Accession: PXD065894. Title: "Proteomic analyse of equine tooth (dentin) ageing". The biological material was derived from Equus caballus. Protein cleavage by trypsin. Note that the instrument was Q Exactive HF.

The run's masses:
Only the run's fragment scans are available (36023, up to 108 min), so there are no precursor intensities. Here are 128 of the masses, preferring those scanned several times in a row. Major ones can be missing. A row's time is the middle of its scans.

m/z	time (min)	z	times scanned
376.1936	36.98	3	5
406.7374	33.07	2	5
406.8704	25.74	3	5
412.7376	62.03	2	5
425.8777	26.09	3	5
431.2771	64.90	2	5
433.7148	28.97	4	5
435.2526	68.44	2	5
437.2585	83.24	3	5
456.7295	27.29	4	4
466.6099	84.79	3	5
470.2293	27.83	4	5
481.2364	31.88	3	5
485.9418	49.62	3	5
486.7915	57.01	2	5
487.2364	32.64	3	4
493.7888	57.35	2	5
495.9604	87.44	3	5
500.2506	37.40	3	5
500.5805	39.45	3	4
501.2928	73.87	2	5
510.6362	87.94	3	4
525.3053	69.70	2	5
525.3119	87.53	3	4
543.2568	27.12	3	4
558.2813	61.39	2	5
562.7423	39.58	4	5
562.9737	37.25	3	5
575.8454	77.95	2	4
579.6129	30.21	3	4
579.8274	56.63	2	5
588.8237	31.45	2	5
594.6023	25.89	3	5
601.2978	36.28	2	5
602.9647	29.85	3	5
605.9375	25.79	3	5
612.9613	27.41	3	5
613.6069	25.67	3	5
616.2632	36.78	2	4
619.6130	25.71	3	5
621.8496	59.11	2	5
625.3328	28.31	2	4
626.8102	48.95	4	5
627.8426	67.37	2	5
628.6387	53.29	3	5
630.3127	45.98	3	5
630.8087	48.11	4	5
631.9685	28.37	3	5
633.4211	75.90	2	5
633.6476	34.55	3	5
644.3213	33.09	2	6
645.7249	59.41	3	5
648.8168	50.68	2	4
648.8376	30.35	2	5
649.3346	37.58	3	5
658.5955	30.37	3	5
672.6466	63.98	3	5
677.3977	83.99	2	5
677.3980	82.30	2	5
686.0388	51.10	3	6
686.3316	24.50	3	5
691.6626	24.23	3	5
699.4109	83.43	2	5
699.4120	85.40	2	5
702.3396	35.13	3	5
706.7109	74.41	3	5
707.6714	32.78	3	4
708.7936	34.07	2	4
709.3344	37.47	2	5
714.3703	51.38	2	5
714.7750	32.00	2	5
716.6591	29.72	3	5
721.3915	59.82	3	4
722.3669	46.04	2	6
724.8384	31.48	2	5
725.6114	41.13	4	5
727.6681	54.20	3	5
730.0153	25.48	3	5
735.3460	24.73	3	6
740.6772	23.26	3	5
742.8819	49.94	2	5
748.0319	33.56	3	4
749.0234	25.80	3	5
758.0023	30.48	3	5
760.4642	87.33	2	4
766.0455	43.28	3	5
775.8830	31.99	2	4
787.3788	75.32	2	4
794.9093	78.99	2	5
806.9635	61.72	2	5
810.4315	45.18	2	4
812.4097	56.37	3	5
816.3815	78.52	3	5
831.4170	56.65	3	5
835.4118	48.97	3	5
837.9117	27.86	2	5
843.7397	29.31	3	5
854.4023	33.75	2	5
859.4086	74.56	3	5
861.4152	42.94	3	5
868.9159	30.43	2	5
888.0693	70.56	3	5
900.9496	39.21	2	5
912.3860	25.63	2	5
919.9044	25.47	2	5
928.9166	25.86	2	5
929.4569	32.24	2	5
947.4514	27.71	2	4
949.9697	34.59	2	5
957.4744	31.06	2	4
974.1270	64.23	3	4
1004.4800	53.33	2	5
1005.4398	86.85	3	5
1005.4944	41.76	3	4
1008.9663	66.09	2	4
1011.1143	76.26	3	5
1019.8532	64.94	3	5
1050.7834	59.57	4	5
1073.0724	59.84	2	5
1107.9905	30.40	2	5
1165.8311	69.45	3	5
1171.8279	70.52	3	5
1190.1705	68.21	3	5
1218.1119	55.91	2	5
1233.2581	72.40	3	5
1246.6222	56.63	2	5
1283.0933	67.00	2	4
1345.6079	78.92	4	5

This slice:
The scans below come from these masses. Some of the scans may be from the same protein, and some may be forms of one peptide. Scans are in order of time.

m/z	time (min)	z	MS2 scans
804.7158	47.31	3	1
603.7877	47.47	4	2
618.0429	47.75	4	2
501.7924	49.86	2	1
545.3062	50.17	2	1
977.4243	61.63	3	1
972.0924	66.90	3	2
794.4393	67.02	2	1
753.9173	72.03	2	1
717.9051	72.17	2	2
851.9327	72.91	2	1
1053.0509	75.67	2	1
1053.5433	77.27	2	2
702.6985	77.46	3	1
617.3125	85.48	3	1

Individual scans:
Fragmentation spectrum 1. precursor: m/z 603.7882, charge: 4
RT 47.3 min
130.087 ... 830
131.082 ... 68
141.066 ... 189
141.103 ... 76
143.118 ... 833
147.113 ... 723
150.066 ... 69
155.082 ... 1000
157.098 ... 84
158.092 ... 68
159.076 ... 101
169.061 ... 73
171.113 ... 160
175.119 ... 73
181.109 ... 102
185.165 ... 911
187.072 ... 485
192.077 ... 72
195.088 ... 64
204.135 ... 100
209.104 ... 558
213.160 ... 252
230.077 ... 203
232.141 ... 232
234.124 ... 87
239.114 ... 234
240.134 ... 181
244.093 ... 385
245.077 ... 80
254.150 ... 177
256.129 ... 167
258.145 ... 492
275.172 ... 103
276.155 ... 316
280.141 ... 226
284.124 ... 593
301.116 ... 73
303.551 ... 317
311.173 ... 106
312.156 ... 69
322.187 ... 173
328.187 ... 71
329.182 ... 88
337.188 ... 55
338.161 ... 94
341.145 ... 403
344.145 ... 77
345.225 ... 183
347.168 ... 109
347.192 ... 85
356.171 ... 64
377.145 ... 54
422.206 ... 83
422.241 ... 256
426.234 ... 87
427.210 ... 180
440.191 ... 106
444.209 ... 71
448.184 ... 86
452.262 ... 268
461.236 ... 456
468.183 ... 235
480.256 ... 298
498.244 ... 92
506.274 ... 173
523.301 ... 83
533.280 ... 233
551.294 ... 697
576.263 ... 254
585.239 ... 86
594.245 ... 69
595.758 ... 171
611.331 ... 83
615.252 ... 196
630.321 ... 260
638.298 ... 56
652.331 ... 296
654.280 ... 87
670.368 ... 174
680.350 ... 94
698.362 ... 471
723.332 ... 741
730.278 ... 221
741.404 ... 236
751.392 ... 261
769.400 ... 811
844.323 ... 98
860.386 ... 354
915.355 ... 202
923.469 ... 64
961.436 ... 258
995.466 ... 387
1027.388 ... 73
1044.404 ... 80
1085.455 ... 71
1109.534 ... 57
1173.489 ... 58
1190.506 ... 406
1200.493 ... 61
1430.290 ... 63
Best match: GTLAHAFAPGEGLGGDTHFDNAEK
Reliability: 0.99
Protein: Matrix metallopeptidase 20 (MMP20, F7BFH0)
Peaks accounted for: 147.113 (y1+), 276.155 (y2+), 347.192 (y3+), 461.236 (y4+), 576.263 (y5+), 723.332 (y6+), 860.386 (y7+), 961.436 (y8+), 1190.506 (y11+), 595.758 (y11++), 159.076 (b2+), 480.256 (b5+), 551.294 (b6+), 698.362 (b7+), 769.400 (b8+), 923.469 (b10+), 1109.534 (b12+), 130.087 (y1-NH3+), 258.145 (y2-H2O+), 329.182 (y3-H2O+), 444.209 (y4-NH3+), 1173.489 (y11-NH3+), 141.066 (b2-H2O+), 254.150 (b3-H2O+), 533.280 (b6-H2O+), 680.350 (b7-H2O+), 751.392 (b8-H2O+), 131.082 (a2+), 452.262 (a5+), 523.301 (a6+), 670.368 (a7+), 741.404 (a8+), 230.077 (int GGD), 244.093 (int GEG), 280.141 (int AHA), 284.124 (int PGE), 301.116 (int DNA), 322.187 (int LAH), 341.145 (int PGEG), 356.171 (int HAF), 377.145 (int FDN), 427.210 (int AHAF), 448.184 (int FDNA)

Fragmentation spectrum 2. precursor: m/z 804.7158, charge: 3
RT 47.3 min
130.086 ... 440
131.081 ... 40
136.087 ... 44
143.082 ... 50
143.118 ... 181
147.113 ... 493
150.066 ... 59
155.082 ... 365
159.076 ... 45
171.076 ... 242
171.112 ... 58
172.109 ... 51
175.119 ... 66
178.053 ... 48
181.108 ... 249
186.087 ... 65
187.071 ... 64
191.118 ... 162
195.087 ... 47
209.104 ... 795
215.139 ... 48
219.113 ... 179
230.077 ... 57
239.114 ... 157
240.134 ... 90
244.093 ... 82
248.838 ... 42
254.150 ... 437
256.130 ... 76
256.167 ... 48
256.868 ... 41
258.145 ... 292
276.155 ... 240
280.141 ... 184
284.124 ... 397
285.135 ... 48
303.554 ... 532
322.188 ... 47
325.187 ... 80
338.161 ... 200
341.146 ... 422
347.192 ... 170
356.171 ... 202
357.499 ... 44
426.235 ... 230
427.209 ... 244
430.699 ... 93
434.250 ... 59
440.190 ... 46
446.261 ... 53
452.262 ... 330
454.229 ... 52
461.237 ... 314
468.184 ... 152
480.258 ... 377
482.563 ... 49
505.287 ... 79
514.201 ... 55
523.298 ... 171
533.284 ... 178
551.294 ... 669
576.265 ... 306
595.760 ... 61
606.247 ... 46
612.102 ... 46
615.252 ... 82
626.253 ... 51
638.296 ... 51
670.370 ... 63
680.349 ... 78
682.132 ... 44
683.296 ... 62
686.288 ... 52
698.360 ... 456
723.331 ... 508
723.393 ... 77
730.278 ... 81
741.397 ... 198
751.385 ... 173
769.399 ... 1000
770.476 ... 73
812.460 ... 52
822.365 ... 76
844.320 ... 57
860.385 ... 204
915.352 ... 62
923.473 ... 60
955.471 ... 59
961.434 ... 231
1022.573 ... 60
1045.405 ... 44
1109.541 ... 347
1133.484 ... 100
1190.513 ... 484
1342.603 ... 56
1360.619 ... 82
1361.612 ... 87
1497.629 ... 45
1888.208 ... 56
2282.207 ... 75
Same neutral mass as scan 1, in a different charge state and at about the same time. Recurring here: that scan's y3+, y4+, y5+, y6+, y7+, y8+, y11+ and y11++.
Best match: GTLAHAFAPGEGLGGDTHFDNAEK
Reliability: 0.99
Protein: Matrix metallopeptidase 20 (MMP20, F7BFH0)
Peaks accounted for: 147.113 (y1+), 276.155 (y2+), 347.192 (y3+), 461.237 (y4+), 576.265 (y5+), 723.331 (y6+), 860.385 (y7+), 430.699 (y7++), 961.434 (y8+), 1133.484 (y10+), 1190.513 (y11+), 595.760 (y11++), 1360.619 (y13+), 822.365 (y16++), 159.076 (b2+), 480.258 (b5+), 551.294 (b6+), 698.360 (b7+), 769.399 (b8+), 923.473 (b10+), 1109.541 (b12+), 130.086 (y1-NH3+), 258.145 (y2-H2O+), 1342.603 (y13-H2O+), 254.150 (b3-H2O+), 325.187 (b4-H2O+), 533.284 (b6-H2O+), 680.349 (b7-H2O+), 751.385 (b8-H2O+), 131.081 (a2+), 452.262 (a5+), 523.298 (a6+), 670.370 (a7+), 143.118 (int GL-CO), 155.082 (int PG), 171.112 (int GL), 181.108 (int AH-CO), 186.087 (int NA), 187.071 (int GE), 191.118 (int AF-CO), 209.104 (int AH), 215.139 (int TL), 219.113 (int AF), 230.077 (int DN), 239.114 (int TH), 244.093 (int GEG), 280.141 (int AHA), 284.124 (int PGE), 285.135 (int HF), 322.188 (int LAH), 341.146 (int PGEG), 356.171 (int HAF), 427.209 (int AHAF), 454.229 (int PGEGL), 514.201 (int HFDN), 1361.612 (y13+ M+1)

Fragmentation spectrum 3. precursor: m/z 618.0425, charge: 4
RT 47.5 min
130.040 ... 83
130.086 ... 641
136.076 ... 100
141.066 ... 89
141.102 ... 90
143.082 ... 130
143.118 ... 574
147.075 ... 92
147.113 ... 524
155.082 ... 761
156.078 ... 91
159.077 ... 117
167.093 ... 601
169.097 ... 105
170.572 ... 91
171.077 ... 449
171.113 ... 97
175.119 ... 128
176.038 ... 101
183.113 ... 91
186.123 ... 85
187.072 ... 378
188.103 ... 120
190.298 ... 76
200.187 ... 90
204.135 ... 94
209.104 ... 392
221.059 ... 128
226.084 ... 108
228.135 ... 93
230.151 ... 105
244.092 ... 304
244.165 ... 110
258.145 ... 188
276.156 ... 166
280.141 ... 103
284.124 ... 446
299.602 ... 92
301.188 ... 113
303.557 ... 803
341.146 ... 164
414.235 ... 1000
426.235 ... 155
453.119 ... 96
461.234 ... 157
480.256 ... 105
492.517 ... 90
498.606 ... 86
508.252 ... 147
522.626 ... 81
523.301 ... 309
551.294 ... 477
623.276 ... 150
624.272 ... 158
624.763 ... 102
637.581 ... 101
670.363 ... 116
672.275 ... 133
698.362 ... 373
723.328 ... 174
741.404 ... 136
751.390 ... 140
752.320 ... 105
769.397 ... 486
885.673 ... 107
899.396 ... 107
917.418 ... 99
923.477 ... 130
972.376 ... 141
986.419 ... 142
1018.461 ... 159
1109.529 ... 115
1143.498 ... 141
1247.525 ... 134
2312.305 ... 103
Against scan 2, the neutral mass is about 57.02 Da heavier. The peaks in common include that scan's b7+, b8+, b10+, b12+, y1+, y2+, y4+ and y6+. Shifted by that mass, divided by the ion's charge: that scan's y7+ to 917.418, y8+ to 1018.461, y11+ to 1247.525, y11++ to 624.272.
Best match: GTLAHAFAPGEGLGGDTH(+57.02)FDNAEK
Reliability: 0.75
Protein: Matrix metallopeptidase 20 (MMP20, F7BFH0), if the peptide is right
Peaks accounted for: 147.113 (y1+), 276.156 (y2+), 461.234 (y4+), 723.328 (y6+), 917.418 (y7+), 1018.461 (y8+), 1247.525 (y11+), 624.272 (y11++), 159.077 (b2+), 480.256 (b5+), 551.294 (b6+), 698.362 (b7+), 769.397 (b8+), 923.477 (b10+), 1109.529 (b12+), 130.086 (y1-NH3+), 258.145 (y2-H2O+), 899.396 (y7-H2O+), 141.066 (b2-H2O+), 751.390 (b8-H2O+), 244.165 (a3+), 523.301 (a6+), 741.404 (a8+), 226.084 (int GEG-H2O), 228.135 (int GLG), 244.092 (int GEG), 280.141 (int AHA), 284.124 (int PGE), 341.146 (int PGEG)

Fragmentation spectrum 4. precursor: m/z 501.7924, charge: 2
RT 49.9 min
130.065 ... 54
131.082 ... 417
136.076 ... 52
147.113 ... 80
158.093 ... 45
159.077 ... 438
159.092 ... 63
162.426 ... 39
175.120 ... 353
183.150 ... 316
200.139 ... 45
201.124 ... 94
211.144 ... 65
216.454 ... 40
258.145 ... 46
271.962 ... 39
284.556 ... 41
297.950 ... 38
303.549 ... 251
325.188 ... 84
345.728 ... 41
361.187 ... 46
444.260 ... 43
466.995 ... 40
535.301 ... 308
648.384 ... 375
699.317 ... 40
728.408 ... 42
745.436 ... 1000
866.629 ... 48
Best match: SAVPLNFVR
Reliability: 0.99
Protein: Matrix metallopeptidase 20 (MMP20, F7BFH0)
Peaks accounted for: 175.120 (y1+), 535.301 (y4+), 648.384 (y5+), 745.436 (y6+), 159.077 (b2+), 258.145 (b3+), 158.093 (y1-NH3+), 728.408 (y6-NH3+), 131.082 (a2+), 183.150 (int PL-CO), 211.144 (int PL), 325.188 (int PLN), 361.187 (int NFV)

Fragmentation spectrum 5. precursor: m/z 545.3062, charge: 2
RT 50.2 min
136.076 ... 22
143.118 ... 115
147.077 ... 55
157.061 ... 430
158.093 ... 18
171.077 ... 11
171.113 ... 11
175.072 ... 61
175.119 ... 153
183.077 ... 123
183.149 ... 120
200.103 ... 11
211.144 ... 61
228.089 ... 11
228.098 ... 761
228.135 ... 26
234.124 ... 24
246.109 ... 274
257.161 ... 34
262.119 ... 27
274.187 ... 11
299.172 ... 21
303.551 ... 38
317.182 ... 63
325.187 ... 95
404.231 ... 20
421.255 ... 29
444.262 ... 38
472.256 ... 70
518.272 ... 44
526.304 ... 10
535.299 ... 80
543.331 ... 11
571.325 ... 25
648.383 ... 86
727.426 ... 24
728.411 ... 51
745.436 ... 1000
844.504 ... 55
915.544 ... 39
Relative to scan 4, this peptide measures about 87.03 Da heavier. The peaks in common include that scan's y1+, y4+, y5+ and y6+. Shifted by that mass: that scan's b2+ to 246.109 (b3+ here).
Best match: SSAVPLNFVR
Reliability: 0.99
Protein: Matrix metallopeptidase 20 (MMP20, F7BFH0)
Peaks accounted for: 175.119 (y1+), 274.187 (y2+), 421.255 (y3+), 535.299 (y4+), 648.383 (y5+), 745.436 (y6+), 844.504 (y7+), 915.544 (y8+), 175.072 (b2+), 246.109 (b3+), 158.093 (y1-NH3+), 257.161 (y2-NH3+), 404.231 (y3-NH3+), 518.272 (y4-NH3+), 728.411 (y6-NH3+), 157.061 (b2-H2O+), 228.098 (b3-H2O+), 147.077 (a2+), 143.118 (int AV-CO), 171.113 (int AV), 183.149 (int PL-CO), 211.144 (int PL), 228.135 (int LN), 234.124 (int NF-CO), 262.119 (int NF), 325.187 (int PLN), 472.256 (int PLNF), 571.325 (int PLNFV)

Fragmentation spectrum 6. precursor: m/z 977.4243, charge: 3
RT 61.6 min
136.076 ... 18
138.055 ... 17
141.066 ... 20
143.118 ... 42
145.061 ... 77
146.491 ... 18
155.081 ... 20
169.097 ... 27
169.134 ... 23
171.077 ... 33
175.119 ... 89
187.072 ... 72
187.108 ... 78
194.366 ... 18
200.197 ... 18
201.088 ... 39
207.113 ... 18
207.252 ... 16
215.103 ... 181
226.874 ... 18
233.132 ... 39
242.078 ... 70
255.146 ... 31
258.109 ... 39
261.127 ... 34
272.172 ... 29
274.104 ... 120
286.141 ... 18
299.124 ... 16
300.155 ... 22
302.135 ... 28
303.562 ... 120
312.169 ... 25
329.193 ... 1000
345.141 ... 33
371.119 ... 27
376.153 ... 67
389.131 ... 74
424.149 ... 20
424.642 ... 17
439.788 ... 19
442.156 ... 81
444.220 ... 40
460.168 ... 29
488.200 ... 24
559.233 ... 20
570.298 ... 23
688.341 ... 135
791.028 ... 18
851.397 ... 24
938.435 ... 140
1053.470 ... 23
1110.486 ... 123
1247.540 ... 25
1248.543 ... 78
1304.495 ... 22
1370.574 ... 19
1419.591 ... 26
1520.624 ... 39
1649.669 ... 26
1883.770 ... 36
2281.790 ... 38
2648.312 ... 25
Best match: VDSGEADIM(+15.99)ISFETGDHGDSYPFDGPR
Reliability: 0.99
Protein: Matrix metallopeptidase 20 (MMP20, F7BFH0)
Peaks accounted for: 175.119 (y1+), 272.172 (y2+), 329.193 (y3+), 444.220 (y4+), 688.341 (y6+), 851.397 (y7+), 938.435 (y8+), 1053.470 (y9+), 1110.486 (y10+), 1247.540 (y11+), 1419.591 (y13+), 1520.624 (y14+), 1649.669 (y15+), 1883.770 (y17+), 215.103 (b2+), 302.135 (b3+), 488.200 (b5+), 559.233 (b6+), 255.146 (y2-NH3+), 312.169 (y3-NH3+), 187.108 (a2+), 145.061 (int SG), 155.081 (int GP), 187.072 (int GE), 201.088 (int EA), 233.132 (int IM(+15.99)-CO), 258.109 (int GEA), 261.127 (int IM(+15.99)), 274.104 (int SGE), 300.155 (int ADI), 345.141 (int SGEA), 376.153 (int DIM(+15.99)), 389.131 (int DSGE), 136.076 (immonium Y)

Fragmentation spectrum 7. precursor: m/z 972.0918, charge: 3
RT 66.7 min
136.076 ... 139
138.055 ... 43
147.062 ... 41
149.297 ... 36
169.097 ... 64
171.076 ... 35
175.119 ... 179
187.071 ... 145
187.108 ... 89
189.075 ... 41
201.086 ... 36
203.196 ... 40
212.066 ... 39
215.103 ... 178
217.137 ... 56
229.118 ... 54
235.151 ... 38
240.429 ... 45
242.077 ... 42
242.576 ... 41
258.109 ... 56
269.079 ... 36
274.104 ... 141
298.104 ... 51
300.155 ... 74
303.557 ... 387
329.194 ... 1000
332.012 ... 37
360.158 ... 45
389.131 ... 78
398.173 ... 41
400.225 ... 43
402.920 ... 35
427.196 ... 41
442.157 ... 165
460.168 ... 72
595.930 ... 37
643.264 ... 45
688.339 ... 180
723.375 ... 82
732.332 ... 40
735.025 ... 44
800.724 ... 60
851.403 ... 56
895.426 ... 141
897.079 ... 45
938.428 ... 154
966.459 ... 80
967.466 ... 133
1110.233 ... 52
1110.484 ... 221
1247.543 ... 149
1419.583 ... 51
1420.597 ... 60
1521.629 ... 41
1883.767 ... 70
Compared with scan 6, the neutral mass is about 16.00 Da lighter. The peaks in common include scan 6's y3+, y6+, y7+, y8+, y10+, y11+, y13+ and y17+.
Best match: VDSGEADIMISFETGDHGDSYPFDGPR
Reliability: 0.90
Protein: Matrix metallopeptidase 20 (MMP20, F7BFH0)
Peaks accounted for: 175.119 (y1+), 329.194 (y3+), 688.339 (y6+), 851.403 (y7+), 938.428 (y8+), 1110.484 (y10+), 1247.543 (y11+), 1419.583 (y13+), 1883.767 (y17+), 215.103 (b2+), 427.196 (y4-NH3+), 187.108 (a2+), 187.071 (int GE), 201.086 (int EA), 229.118 (int DI), 258.109 (int GEA), 274.104 (int SGE), 300.155 (int ADI), 360.158 (int DIM), 389.131 (int DSGE), 136.076 (immonium Y), 1420.597 (y13+ M+1)

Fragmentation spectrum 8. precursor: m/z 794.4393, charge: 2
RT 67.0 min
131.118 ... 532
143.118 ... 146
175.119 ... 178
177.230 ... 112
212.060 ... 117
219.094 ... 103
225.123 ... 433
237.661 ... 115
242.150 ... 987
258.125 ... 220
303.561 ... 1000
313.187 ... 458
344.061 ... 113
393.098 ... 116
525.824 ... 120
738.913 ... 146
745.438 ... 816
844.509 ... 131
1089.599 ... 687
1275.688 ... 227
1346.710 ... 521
Compared with scan 5, the neutral mass is about 498.27 Da heavier. Shared peaks include scan 5's y1+, y6+ and y7+.
Best match: LQAWSSAVPLNFVR
Reliability: 0.90
Protein: Matrix metallopeptidase 20 (MMP20, F7BFH0)
Peaks accounted for: 175.119 (y1+), 745.438 (y6+), 844.509 (y7+), 1089.599 (y10+), 1275.688 (y11+), 1346.710 (y12+), 242.150 (b2+), 313.187 (b3+), 225.123 (b2-NH3+), 258.125 (int AW)

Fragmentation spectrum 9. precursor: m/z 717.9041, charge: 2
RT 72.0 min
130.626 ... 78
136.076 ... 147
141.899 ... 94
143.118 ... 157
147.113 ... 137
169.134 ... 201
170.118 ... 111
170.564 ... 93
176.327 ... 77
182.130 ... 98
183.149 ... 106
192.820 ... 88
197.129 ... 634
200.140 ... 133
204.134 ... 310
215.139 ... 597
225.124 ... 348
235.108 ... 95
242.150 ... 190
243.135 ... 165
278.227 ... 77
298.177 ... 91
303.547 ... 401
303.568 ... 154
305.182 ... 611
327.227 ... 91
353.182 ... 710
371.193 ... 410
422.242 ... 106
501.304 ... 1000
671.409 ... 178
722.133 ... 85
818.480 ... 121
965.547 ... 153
Best match: ELQVFFGLPVTGK
Reliability: 0.99
Protein: Matrix metallopeptidase 20 (MMP20, F7BFH0)
Peaks accounted for: 147.113 (y1+), 204.134 (y2+), 305.182 (y3+), 501.304 (y5+), 671.409 (y7+), 818.480 (y8+), 965.547 (y9+), 243.135 (b2+), 371.193 (b3+), 225.124 (b2-H2O+), 353.182 (b3-H2O+), 215.139 (a2+), 169.134 (int PV-CO), 197.129 (int PV), 242.150 (int LQ), 298.177 (int PVT)

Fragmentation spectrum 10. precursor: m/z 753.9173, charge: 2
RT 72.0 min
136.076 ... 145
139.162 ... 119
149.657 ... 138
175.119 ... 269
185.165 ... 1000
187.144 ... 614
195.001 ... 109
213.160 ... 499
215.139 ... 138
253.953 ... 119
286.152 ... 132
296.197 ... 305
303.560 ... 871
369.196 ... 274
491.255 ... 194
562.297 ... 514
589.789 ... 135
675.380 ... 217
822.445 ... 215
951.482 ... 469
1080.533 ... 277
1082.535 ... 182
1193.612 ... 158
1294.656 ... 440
Best match: LVTLEEFLASTQR
Reliability: 0.99
Protein: Nucleobindin-1 (NUCB1, A0A3Q2KN19)
Peaks accounted for: 175.119 (y1+), 491.255 (y4+), 562.297 (y5+), 675.380 (y6+), 822.445 (y7+), 951.482 (y8+), 1080.533 (y9+), 1193.612 (y10+), 1294.656 (y11+), 213.160 (b2+), 286.152 (y2-NH3+), 296.197 (b3-H2O+), 185.165 (a2+), 187.144 (int TL-CO), 215.139 (int TL)

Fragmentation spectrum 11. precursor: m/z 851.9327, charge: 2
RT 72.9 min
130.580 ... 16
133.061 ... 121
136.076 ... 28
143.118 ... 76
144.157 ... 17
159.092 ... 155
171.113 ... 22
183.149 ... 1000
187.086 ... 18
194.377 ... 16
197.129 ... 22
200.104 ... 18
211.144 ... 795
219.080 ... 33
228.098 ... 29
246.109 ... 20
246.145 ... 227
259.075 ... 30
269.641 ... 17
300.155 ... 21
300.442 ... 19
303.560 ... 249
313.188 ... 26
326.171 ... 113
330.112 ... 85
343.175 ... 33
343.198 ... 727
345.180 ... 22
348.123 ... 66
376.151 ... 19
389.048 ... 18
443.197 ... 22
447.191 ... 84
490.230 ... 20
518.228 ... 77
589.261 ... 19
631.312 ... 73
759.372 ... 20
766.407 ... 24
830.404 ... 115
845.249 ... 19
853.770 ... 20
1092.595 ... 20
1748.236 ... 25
Best match: AVEM(+15.99)ALQAWSSAVPLN
Reliability: 0.99
Protein: Matrix metallopeptidase 20 (MMP20, F7BFH0)
Peaks accounted for: 133.061 (y1+), 246.145 (y2+), 343.198 (y3+), 171.113 (b2+), 300.155 (b3+), 447.191 (b4+), 518.228 (b5+), 631.312 (b6+), 759.372 (b7+), 830.404 (b8+), 326.171 (y3-NH3+), 766.407 (b8-CH4SO+), 143.118 (a2+), 490.230 (a5+), 228.098 (int SSA-H2O), 246.109 (int SSA), 313.188 (int ALQ), 330.112 (int EM(+15.99)A-H2O), 345.180 (int SSAV), 348.123 (int EM(+15.99)A), 376.151 (int VEM(+15.99)), 159.092 (immonium W)

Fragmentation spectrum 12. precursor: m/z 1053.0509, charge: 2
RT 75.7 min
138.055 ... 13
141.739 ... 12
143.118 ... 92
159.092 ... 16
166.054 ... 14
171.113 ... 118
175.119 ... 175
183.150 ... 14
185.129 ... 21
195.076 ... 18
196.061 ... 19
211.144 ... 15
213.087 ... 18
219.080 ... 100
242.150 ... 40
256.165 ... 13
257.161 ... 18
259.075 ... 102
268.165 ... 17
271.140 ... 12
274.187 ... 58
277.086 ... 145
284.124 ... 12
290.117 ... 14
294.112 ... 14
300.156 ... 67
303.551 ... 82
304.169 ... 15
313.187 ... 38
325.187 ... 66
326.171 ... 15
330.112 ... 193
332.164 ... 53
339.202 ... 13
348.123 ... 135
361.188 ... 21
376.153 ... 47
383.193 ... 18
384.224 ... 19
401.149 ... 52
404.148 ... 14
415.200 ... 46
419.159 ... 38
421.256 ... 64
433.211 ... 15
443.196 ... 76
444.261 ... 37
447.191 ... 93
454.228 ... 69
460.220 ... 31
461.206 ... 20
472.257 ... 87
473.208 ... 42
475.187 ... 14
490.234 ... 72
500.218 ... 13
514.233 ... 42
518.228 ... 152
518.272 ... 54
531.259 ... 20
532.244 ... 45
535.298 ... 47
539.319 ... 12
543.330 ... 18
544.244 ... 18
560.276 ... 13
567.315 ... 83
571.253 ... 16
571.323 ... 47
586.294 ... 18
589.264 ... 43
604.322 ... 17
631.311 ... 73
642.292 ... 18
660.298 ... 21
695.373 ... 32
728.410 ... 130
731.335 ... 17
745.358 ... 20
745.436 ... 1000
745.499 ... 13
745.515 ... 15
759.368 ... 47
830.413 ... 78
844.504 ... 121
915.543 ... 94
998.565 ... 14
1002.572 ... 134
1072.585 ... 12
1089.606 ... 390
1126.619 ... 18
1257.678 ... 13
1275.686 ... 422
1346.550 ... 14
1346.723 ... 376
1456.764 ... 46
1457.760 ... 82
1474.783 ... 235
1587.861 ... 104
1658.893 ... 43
Relative to scan 11, this peptide measures about 402.24 Da heavier. The peaks in common include scan 11's b2+, b3+, b4+, b5+, b6+, b7+ and b8+. Shifted by that mass: that scan's y1+ to 535.298 (y4+ here), y3+ to 745.436 (y6+ here).
Best match: AVEM(+15.99)ALQAWSSAVPLNFVR
Reliability: 0.99
Protein: Matrix metallopeptidase 20 (MMP20, F7BFH0)
Peaks accounted for: 175.119 (y1+), 274.187 (y2+), 421.256 (y3+), 535.298 (y4+), 745.436 (y6+), 844.504 (y7+), 915.543 (y8+), 1002.572 (y9+), 1089.606 (y10+), 1275.686 (y11+), 1346.723 (y12+), 1474.783 (y13+), 1587.861 (y14+), 1658.893 (y15+), 171.113 (b2+), 300.156 (b3+), 447.191 (b4+), 518.228 (b5+), 631.311 (b6+), 759.368 (b7+), 830.413 (b8+), 257.161 (y2-NH3+), 518.272 (y4-NH3+), 728.410 (y6-NH3+), 1072.585 (y10-NH3+), 1257.678 (y11-H2O+), 1456.764 (y13-H2O+), 1457.760 (y13-NH3+), 383.193 (b4-CH4SO+), 454.228 (b5-CH4SO+), 500.218 (b5-H2O+), 567.315 (b6-CH4SO+), 695.373 (b7-CH4SO+), 143.118 (a2+), 490.234 (a5+), 183.150 (int PL-CO), 185.129 (int AL), 211.144 (int PL), 219.080 (int M(+15.99)A), 242.150 (int LQ), 259.075 (int EM(+15.99)-H2O), 268.165 (int AVP), 277.086 (int EM(+15.99)), 313.187 (int ALQ), 325.187 (int PLN), 330.112 (int EM(+15.99)A-H2O), 332.164 (int M(+15.99)AL), 348.123 (int EM(+15.99)A), 361.188 (int NFV), 376.153 (int VEM(+15.99)), 384.224 (int ALQA), 460.220 (int M(+15.99)ALQ), 461.206 (int EM(+15.99)AL), 472.257 (int PLNF), 571.323 (int PLNFV), 159.092 (immonium W)

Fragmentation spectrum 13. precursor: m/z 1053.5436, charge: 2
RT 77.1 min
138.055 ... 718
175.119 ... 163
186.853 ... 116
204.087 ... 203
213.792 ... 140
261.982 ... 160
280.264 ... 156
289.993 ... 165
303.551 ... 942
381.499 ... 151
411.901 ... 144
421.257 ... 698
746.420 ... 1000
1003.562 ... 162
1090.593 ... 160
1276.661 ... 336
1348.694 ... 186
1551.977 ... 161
Relative to scan 12, this peptide measures about 0.99 Da heavier. The peaks in common include that scan's y1+ and y3+. Shifted by that mass: that scan's y6+ to 746.420, y9+ to 1003.562, y10+ to 1090.593, y11+ to 1276.661.
Best match: AVEM(+15.99)ALQAWSSAVPLN(+0.98)FVR
Reliability: 0.90
Protein: Matrix metallopeptidase 20 (MMP20, F7BFH0)
Peaks accounted for: 175.119 (y1+), 421.257 (y3+), 746.420 (y6+), 1003.562 (y9+), 1090.593 (y10+), 1276.661 (y11+)

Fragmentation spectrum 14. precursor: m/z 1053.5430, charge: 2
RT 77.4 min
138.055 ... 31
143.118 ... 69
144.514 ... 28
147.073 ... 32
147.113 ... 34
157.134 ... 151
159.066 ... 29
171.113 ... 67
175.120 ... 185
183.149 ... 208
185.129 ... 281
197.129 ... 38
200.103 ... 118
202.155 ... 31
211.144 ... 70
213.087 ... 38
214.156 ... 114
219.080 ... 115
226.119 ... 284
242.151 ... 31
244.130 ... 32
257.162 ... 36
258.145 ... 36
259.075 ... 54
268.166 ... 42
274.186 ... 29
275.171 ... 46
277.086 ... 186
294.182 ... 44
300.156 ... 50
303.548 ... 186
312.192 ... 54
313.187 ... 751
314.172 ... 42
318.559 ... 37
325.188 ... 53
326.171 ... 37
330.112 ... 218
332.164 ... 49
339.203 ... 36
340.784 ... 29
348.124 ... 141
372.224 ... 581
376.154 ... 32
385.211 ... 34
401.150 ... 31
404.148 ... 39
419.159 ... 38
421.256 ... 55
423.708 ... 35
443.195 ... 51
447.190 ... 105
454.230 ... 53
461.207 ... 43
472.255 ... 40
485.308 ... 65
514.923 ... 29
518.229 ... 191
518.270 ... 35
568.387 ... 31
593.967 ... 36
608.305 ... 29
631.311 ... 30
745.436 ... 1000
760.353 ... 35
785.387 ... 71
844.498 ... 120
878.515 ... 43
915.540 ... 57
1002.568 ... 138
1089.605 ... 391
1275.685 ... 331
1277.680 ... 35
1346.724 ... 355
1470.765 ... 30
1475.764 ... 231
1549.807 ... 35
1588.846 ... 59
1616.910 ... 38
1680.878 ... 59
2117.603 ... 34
Relative to scan 12, this peptide measures about 0.98 Da heavier. Recurring here: that scan's y3+, y6+, y7+, y8+, y9+, y10+, y11+ and y12+. Shifted by that mass: scan 12's b7+ to 760.353, y13+ to 1475.764, y14+ to 1588.846.
Best match: AVEM(+15.99)ALQ(+0.98)AWSSAVPLNFVR
Reliability: 0.99
Protein: Matrix metallopeptidase 20 (MMP20, F7BFH0)
Peaks accounted for: 175.120 (y1+), 274.186 (y2+), 421.256 (y3+), 745.436 (y6+), 844.498 (y7+), 915.540 (y8+), 1002.568 (y9+), 1089.605 (y10+), 1275.685 (y11+), 1346.724 (y12+), 1475.764 (y13+), 1588.846 (y14+), 171.113 (b2+), 300.156 (b3+), 447.190 (b4+), 518.229 (b5+), 631.311 (b6+), 760.353 (b7+), 257.162 (y2-NH3+), 518.270 (y4-NH3+), 454.230 (b5-CH4SO+), 143.118 (a2+), 157.134 (int AL-CO), 183.149 (int PL-CO), 185.129 (int AL), 197.129 (int VP), 211.144 (int PL), 219.080 (int M(+15.99)A), 258.145 (int SAV), 259.075 (int EM(+15.99)-H2O), 268.166 (int AVP), 277.086 (int EM(+15.99)), 314.172 (int ALQ(+0.98)), 325.188 (int PLN), 330.112 (int EM(+15.99)A-H2O), 332.164 (int M(+15.99)AL), 348.124 (int EM(+15.99)A), 376.154 (int VEM(+15.99)), 385.211 (int ALQ(+0.98)A), 461.207 (int EM(+15.99)AL), 472.255 (int PLNF)

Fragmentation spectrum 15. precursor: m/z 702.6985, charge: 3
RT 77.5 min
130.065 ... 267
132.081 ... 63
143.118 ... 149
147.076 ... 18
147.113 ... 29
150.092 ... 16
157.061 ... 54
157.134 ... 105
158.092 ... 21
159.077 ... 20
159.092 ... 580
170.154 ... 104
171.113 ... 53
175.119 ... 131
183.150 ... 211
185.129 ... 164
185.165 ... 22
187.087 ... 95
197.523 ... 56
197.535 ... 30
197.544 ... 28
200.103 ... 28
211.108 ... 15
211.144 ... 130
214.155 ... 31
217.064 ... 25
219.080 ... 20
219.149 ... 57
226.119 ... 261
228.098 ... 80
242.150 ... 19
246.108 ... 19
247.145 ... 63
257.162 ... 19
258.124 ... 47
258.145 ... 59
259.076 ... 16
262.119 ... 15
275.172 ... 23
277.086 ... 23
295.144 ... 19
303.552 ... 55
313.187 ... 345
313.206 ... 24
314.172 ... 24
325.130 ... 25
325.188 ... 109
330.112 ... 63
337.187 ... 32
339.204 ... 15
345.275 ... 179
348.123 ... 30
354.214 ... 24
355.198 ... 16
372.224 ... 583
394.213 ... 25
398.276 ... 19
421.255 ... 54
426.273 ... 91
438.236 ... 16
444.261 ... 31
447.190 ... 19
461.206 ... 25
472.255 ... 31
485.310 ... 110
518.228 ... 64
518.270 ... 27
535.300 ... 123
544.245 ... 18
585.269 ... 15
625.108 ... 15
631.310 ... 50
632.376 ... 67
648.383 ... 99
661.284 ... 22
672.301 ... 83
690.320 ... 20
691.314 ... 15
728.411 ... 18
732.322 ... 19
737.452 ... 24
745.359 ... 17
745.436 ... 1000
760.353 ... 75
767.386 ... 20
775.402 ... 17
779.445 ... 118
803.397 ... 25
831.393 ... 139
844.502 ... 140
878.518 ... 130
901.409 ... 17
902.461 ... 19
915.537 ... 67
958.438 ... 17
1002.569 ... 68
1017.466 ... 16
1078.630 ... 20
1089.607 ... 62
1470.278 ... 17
The same neutral mass as scan 14, at another charge and at about the same time. The peaks in common include scan 14's b7+, y1+, y3+, y6+, y7+, y8+, y9+ and y10+.
Best match: AVEM(+15.99)ALQ(+0.98)AWSSAVPLNFVR
Reliability: 0.99
Protein: Matrix metallopeptidase 20 (MMP20, F7BFH0)
Peaks accounted for: 175.119 (y1+), 421.255 (y3+), 535.300 (y4+), 648.383 (y5+), 745.436 (y6+), 844.502 (y7+), 915.537 (y8+), 1002.569 (y9+), 1089.607 (y10+), 171.113 (b2+), 447.190 (b4+), 518.228 (b5+), 631.310 (b6+), 760.353 (b7+), 831.393 (b8+), 1017.466 (b9+), 158.092 (y1-NH3+), 257.162 (y2-NH3+), 518.270 (y4-NH3+), 728.411 (y6-NH3+), 143.118 (a2+), 803.397 (a8+), 228.098 (int SSA-H2O), 246.108 (int SSA), 258.145 (int SAV), 314.172 (int ALQ(+0.98)), 325.188 (int PLN), 330.112 (int EM(+15.99)A-H2O), 348.123 (int EM(+15.99)A), 355.198 (int SAVP), 461.206 (int EM(+15.99)AL), 472.255 (int PLNF), 159.092 (immonium W)

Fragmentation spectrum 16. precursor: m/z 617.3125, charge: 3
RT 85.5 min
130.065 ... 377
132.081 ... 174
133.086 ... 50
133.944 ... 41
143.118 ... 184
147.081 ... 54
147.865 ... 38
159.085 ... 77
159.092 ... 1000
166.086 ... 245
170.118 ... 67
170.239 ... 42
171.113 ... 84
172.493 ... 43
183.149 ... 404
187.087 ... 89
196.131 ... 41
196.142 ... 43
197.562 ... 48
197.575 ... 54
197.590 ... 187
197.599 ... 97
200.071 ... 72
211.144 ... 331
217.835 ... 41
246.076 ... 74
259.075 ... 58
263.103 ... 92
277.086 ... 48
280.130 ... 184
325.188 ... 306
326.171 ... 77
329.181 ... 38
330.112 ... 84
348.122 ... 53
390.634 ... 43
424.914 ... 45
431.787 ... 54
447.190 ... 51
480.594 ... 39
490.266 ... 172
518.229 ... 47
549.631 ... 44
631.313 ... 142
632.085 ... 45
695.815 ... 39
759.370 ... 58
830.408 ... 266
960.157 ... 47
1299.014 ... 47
Compared with scan 11, this peptide measures about 147.06 Da heavier. The peaks in common include that scan's b2+, b4+, b5+, b6+, b7+ and b8+. Moved by the same mass: scan 11's y1+ to 280.130 (y2+ here), y3+ to 490.266 (y4+ here).
Best match: AVEM(+15.99)ALQAWSSAVPLNF
Reliability: 0.99
Protein: Matrix metallopeptidase 20 (MMP20, F7BFH0)
Peaks accounted for: 166.086 (y1+), 280.130 (y2+), 490.266 (y4+), 171.113 (b2+), 447.190 (b4+), 518.229 (b5+), 631.313 (b6+), 759.370 (b7+), 830.408 (b8+), 263.103 (y2-NH3+), 143.118 (a2+), 183.149 (int PL-CO), 211.144 (int PL), 259.075 (int EM(+15.99)-H2O), 277.086 (int EM(+15.99)), 325.188 (int PLN), 330.112 (int EM(+15.99)A-H2O), 348.122 (int EM(+15.99)A), 159.092 (immonium W)

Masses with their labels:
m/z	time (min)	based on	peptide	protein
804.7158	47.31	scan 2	GTLAHAFAPGEGLGGDTHFDNAEK	MMP20
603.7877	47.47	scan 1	GTLAHAFAPGEGLGGDTHFDNAEK	MMP20
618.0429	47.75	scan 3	GTLAHAFAPGEGLGGDTH(+57.02)FDNAEK (uncertain)	MMP20, if the peptide is right
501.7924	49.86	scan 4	SAVPLNFVR	MMP20
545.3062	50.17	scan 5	SSAVPLNFVR	MMP20
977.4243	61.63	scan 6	VDSGEADIM(+15.99)ISFETGDHGDSYPFDGPR	MMP20
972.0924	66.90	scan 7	VDSGEADIMISFETGDHGDSYPFDGPR	MMP20
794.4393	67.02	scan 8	LQAWSSAVPLNFVR	MMP20
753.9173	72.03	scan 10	LVTLEEFLASTQR	NUCB1
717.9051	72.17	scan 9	ELQVFFGLPVTGK	MMP20
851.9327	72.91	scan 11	AVEM(+15.99)ALQAWSSAVPLN	MMP20
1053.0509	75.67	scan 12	AVEM(+15.99)ALQAWSSAVPLNFVR	MMP20
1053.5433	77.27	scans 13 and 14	AVEM(+15.99)ALQ(+0.98)AWSSAVPLNFVR	MMP20
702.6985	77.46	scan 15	AVEM(+15.99)ALQ(+0.98)AWSSAVPLNFVR	MMP20
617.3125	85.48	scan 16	AVEM(+15.99)ALQAWSSAVPLNF	MMP20

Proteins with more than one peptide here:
- Scans 1, 2, 4, 5, 6, 7, 8, 9, 11, 12, 13, 14, 15 and 16: 9 peptides of Matrix metallopeptidase 20 (MMP20, F7BFH0). These scans cover residues 74-86 and 141-210 of its 483 residues. Scan 3 may belong here too.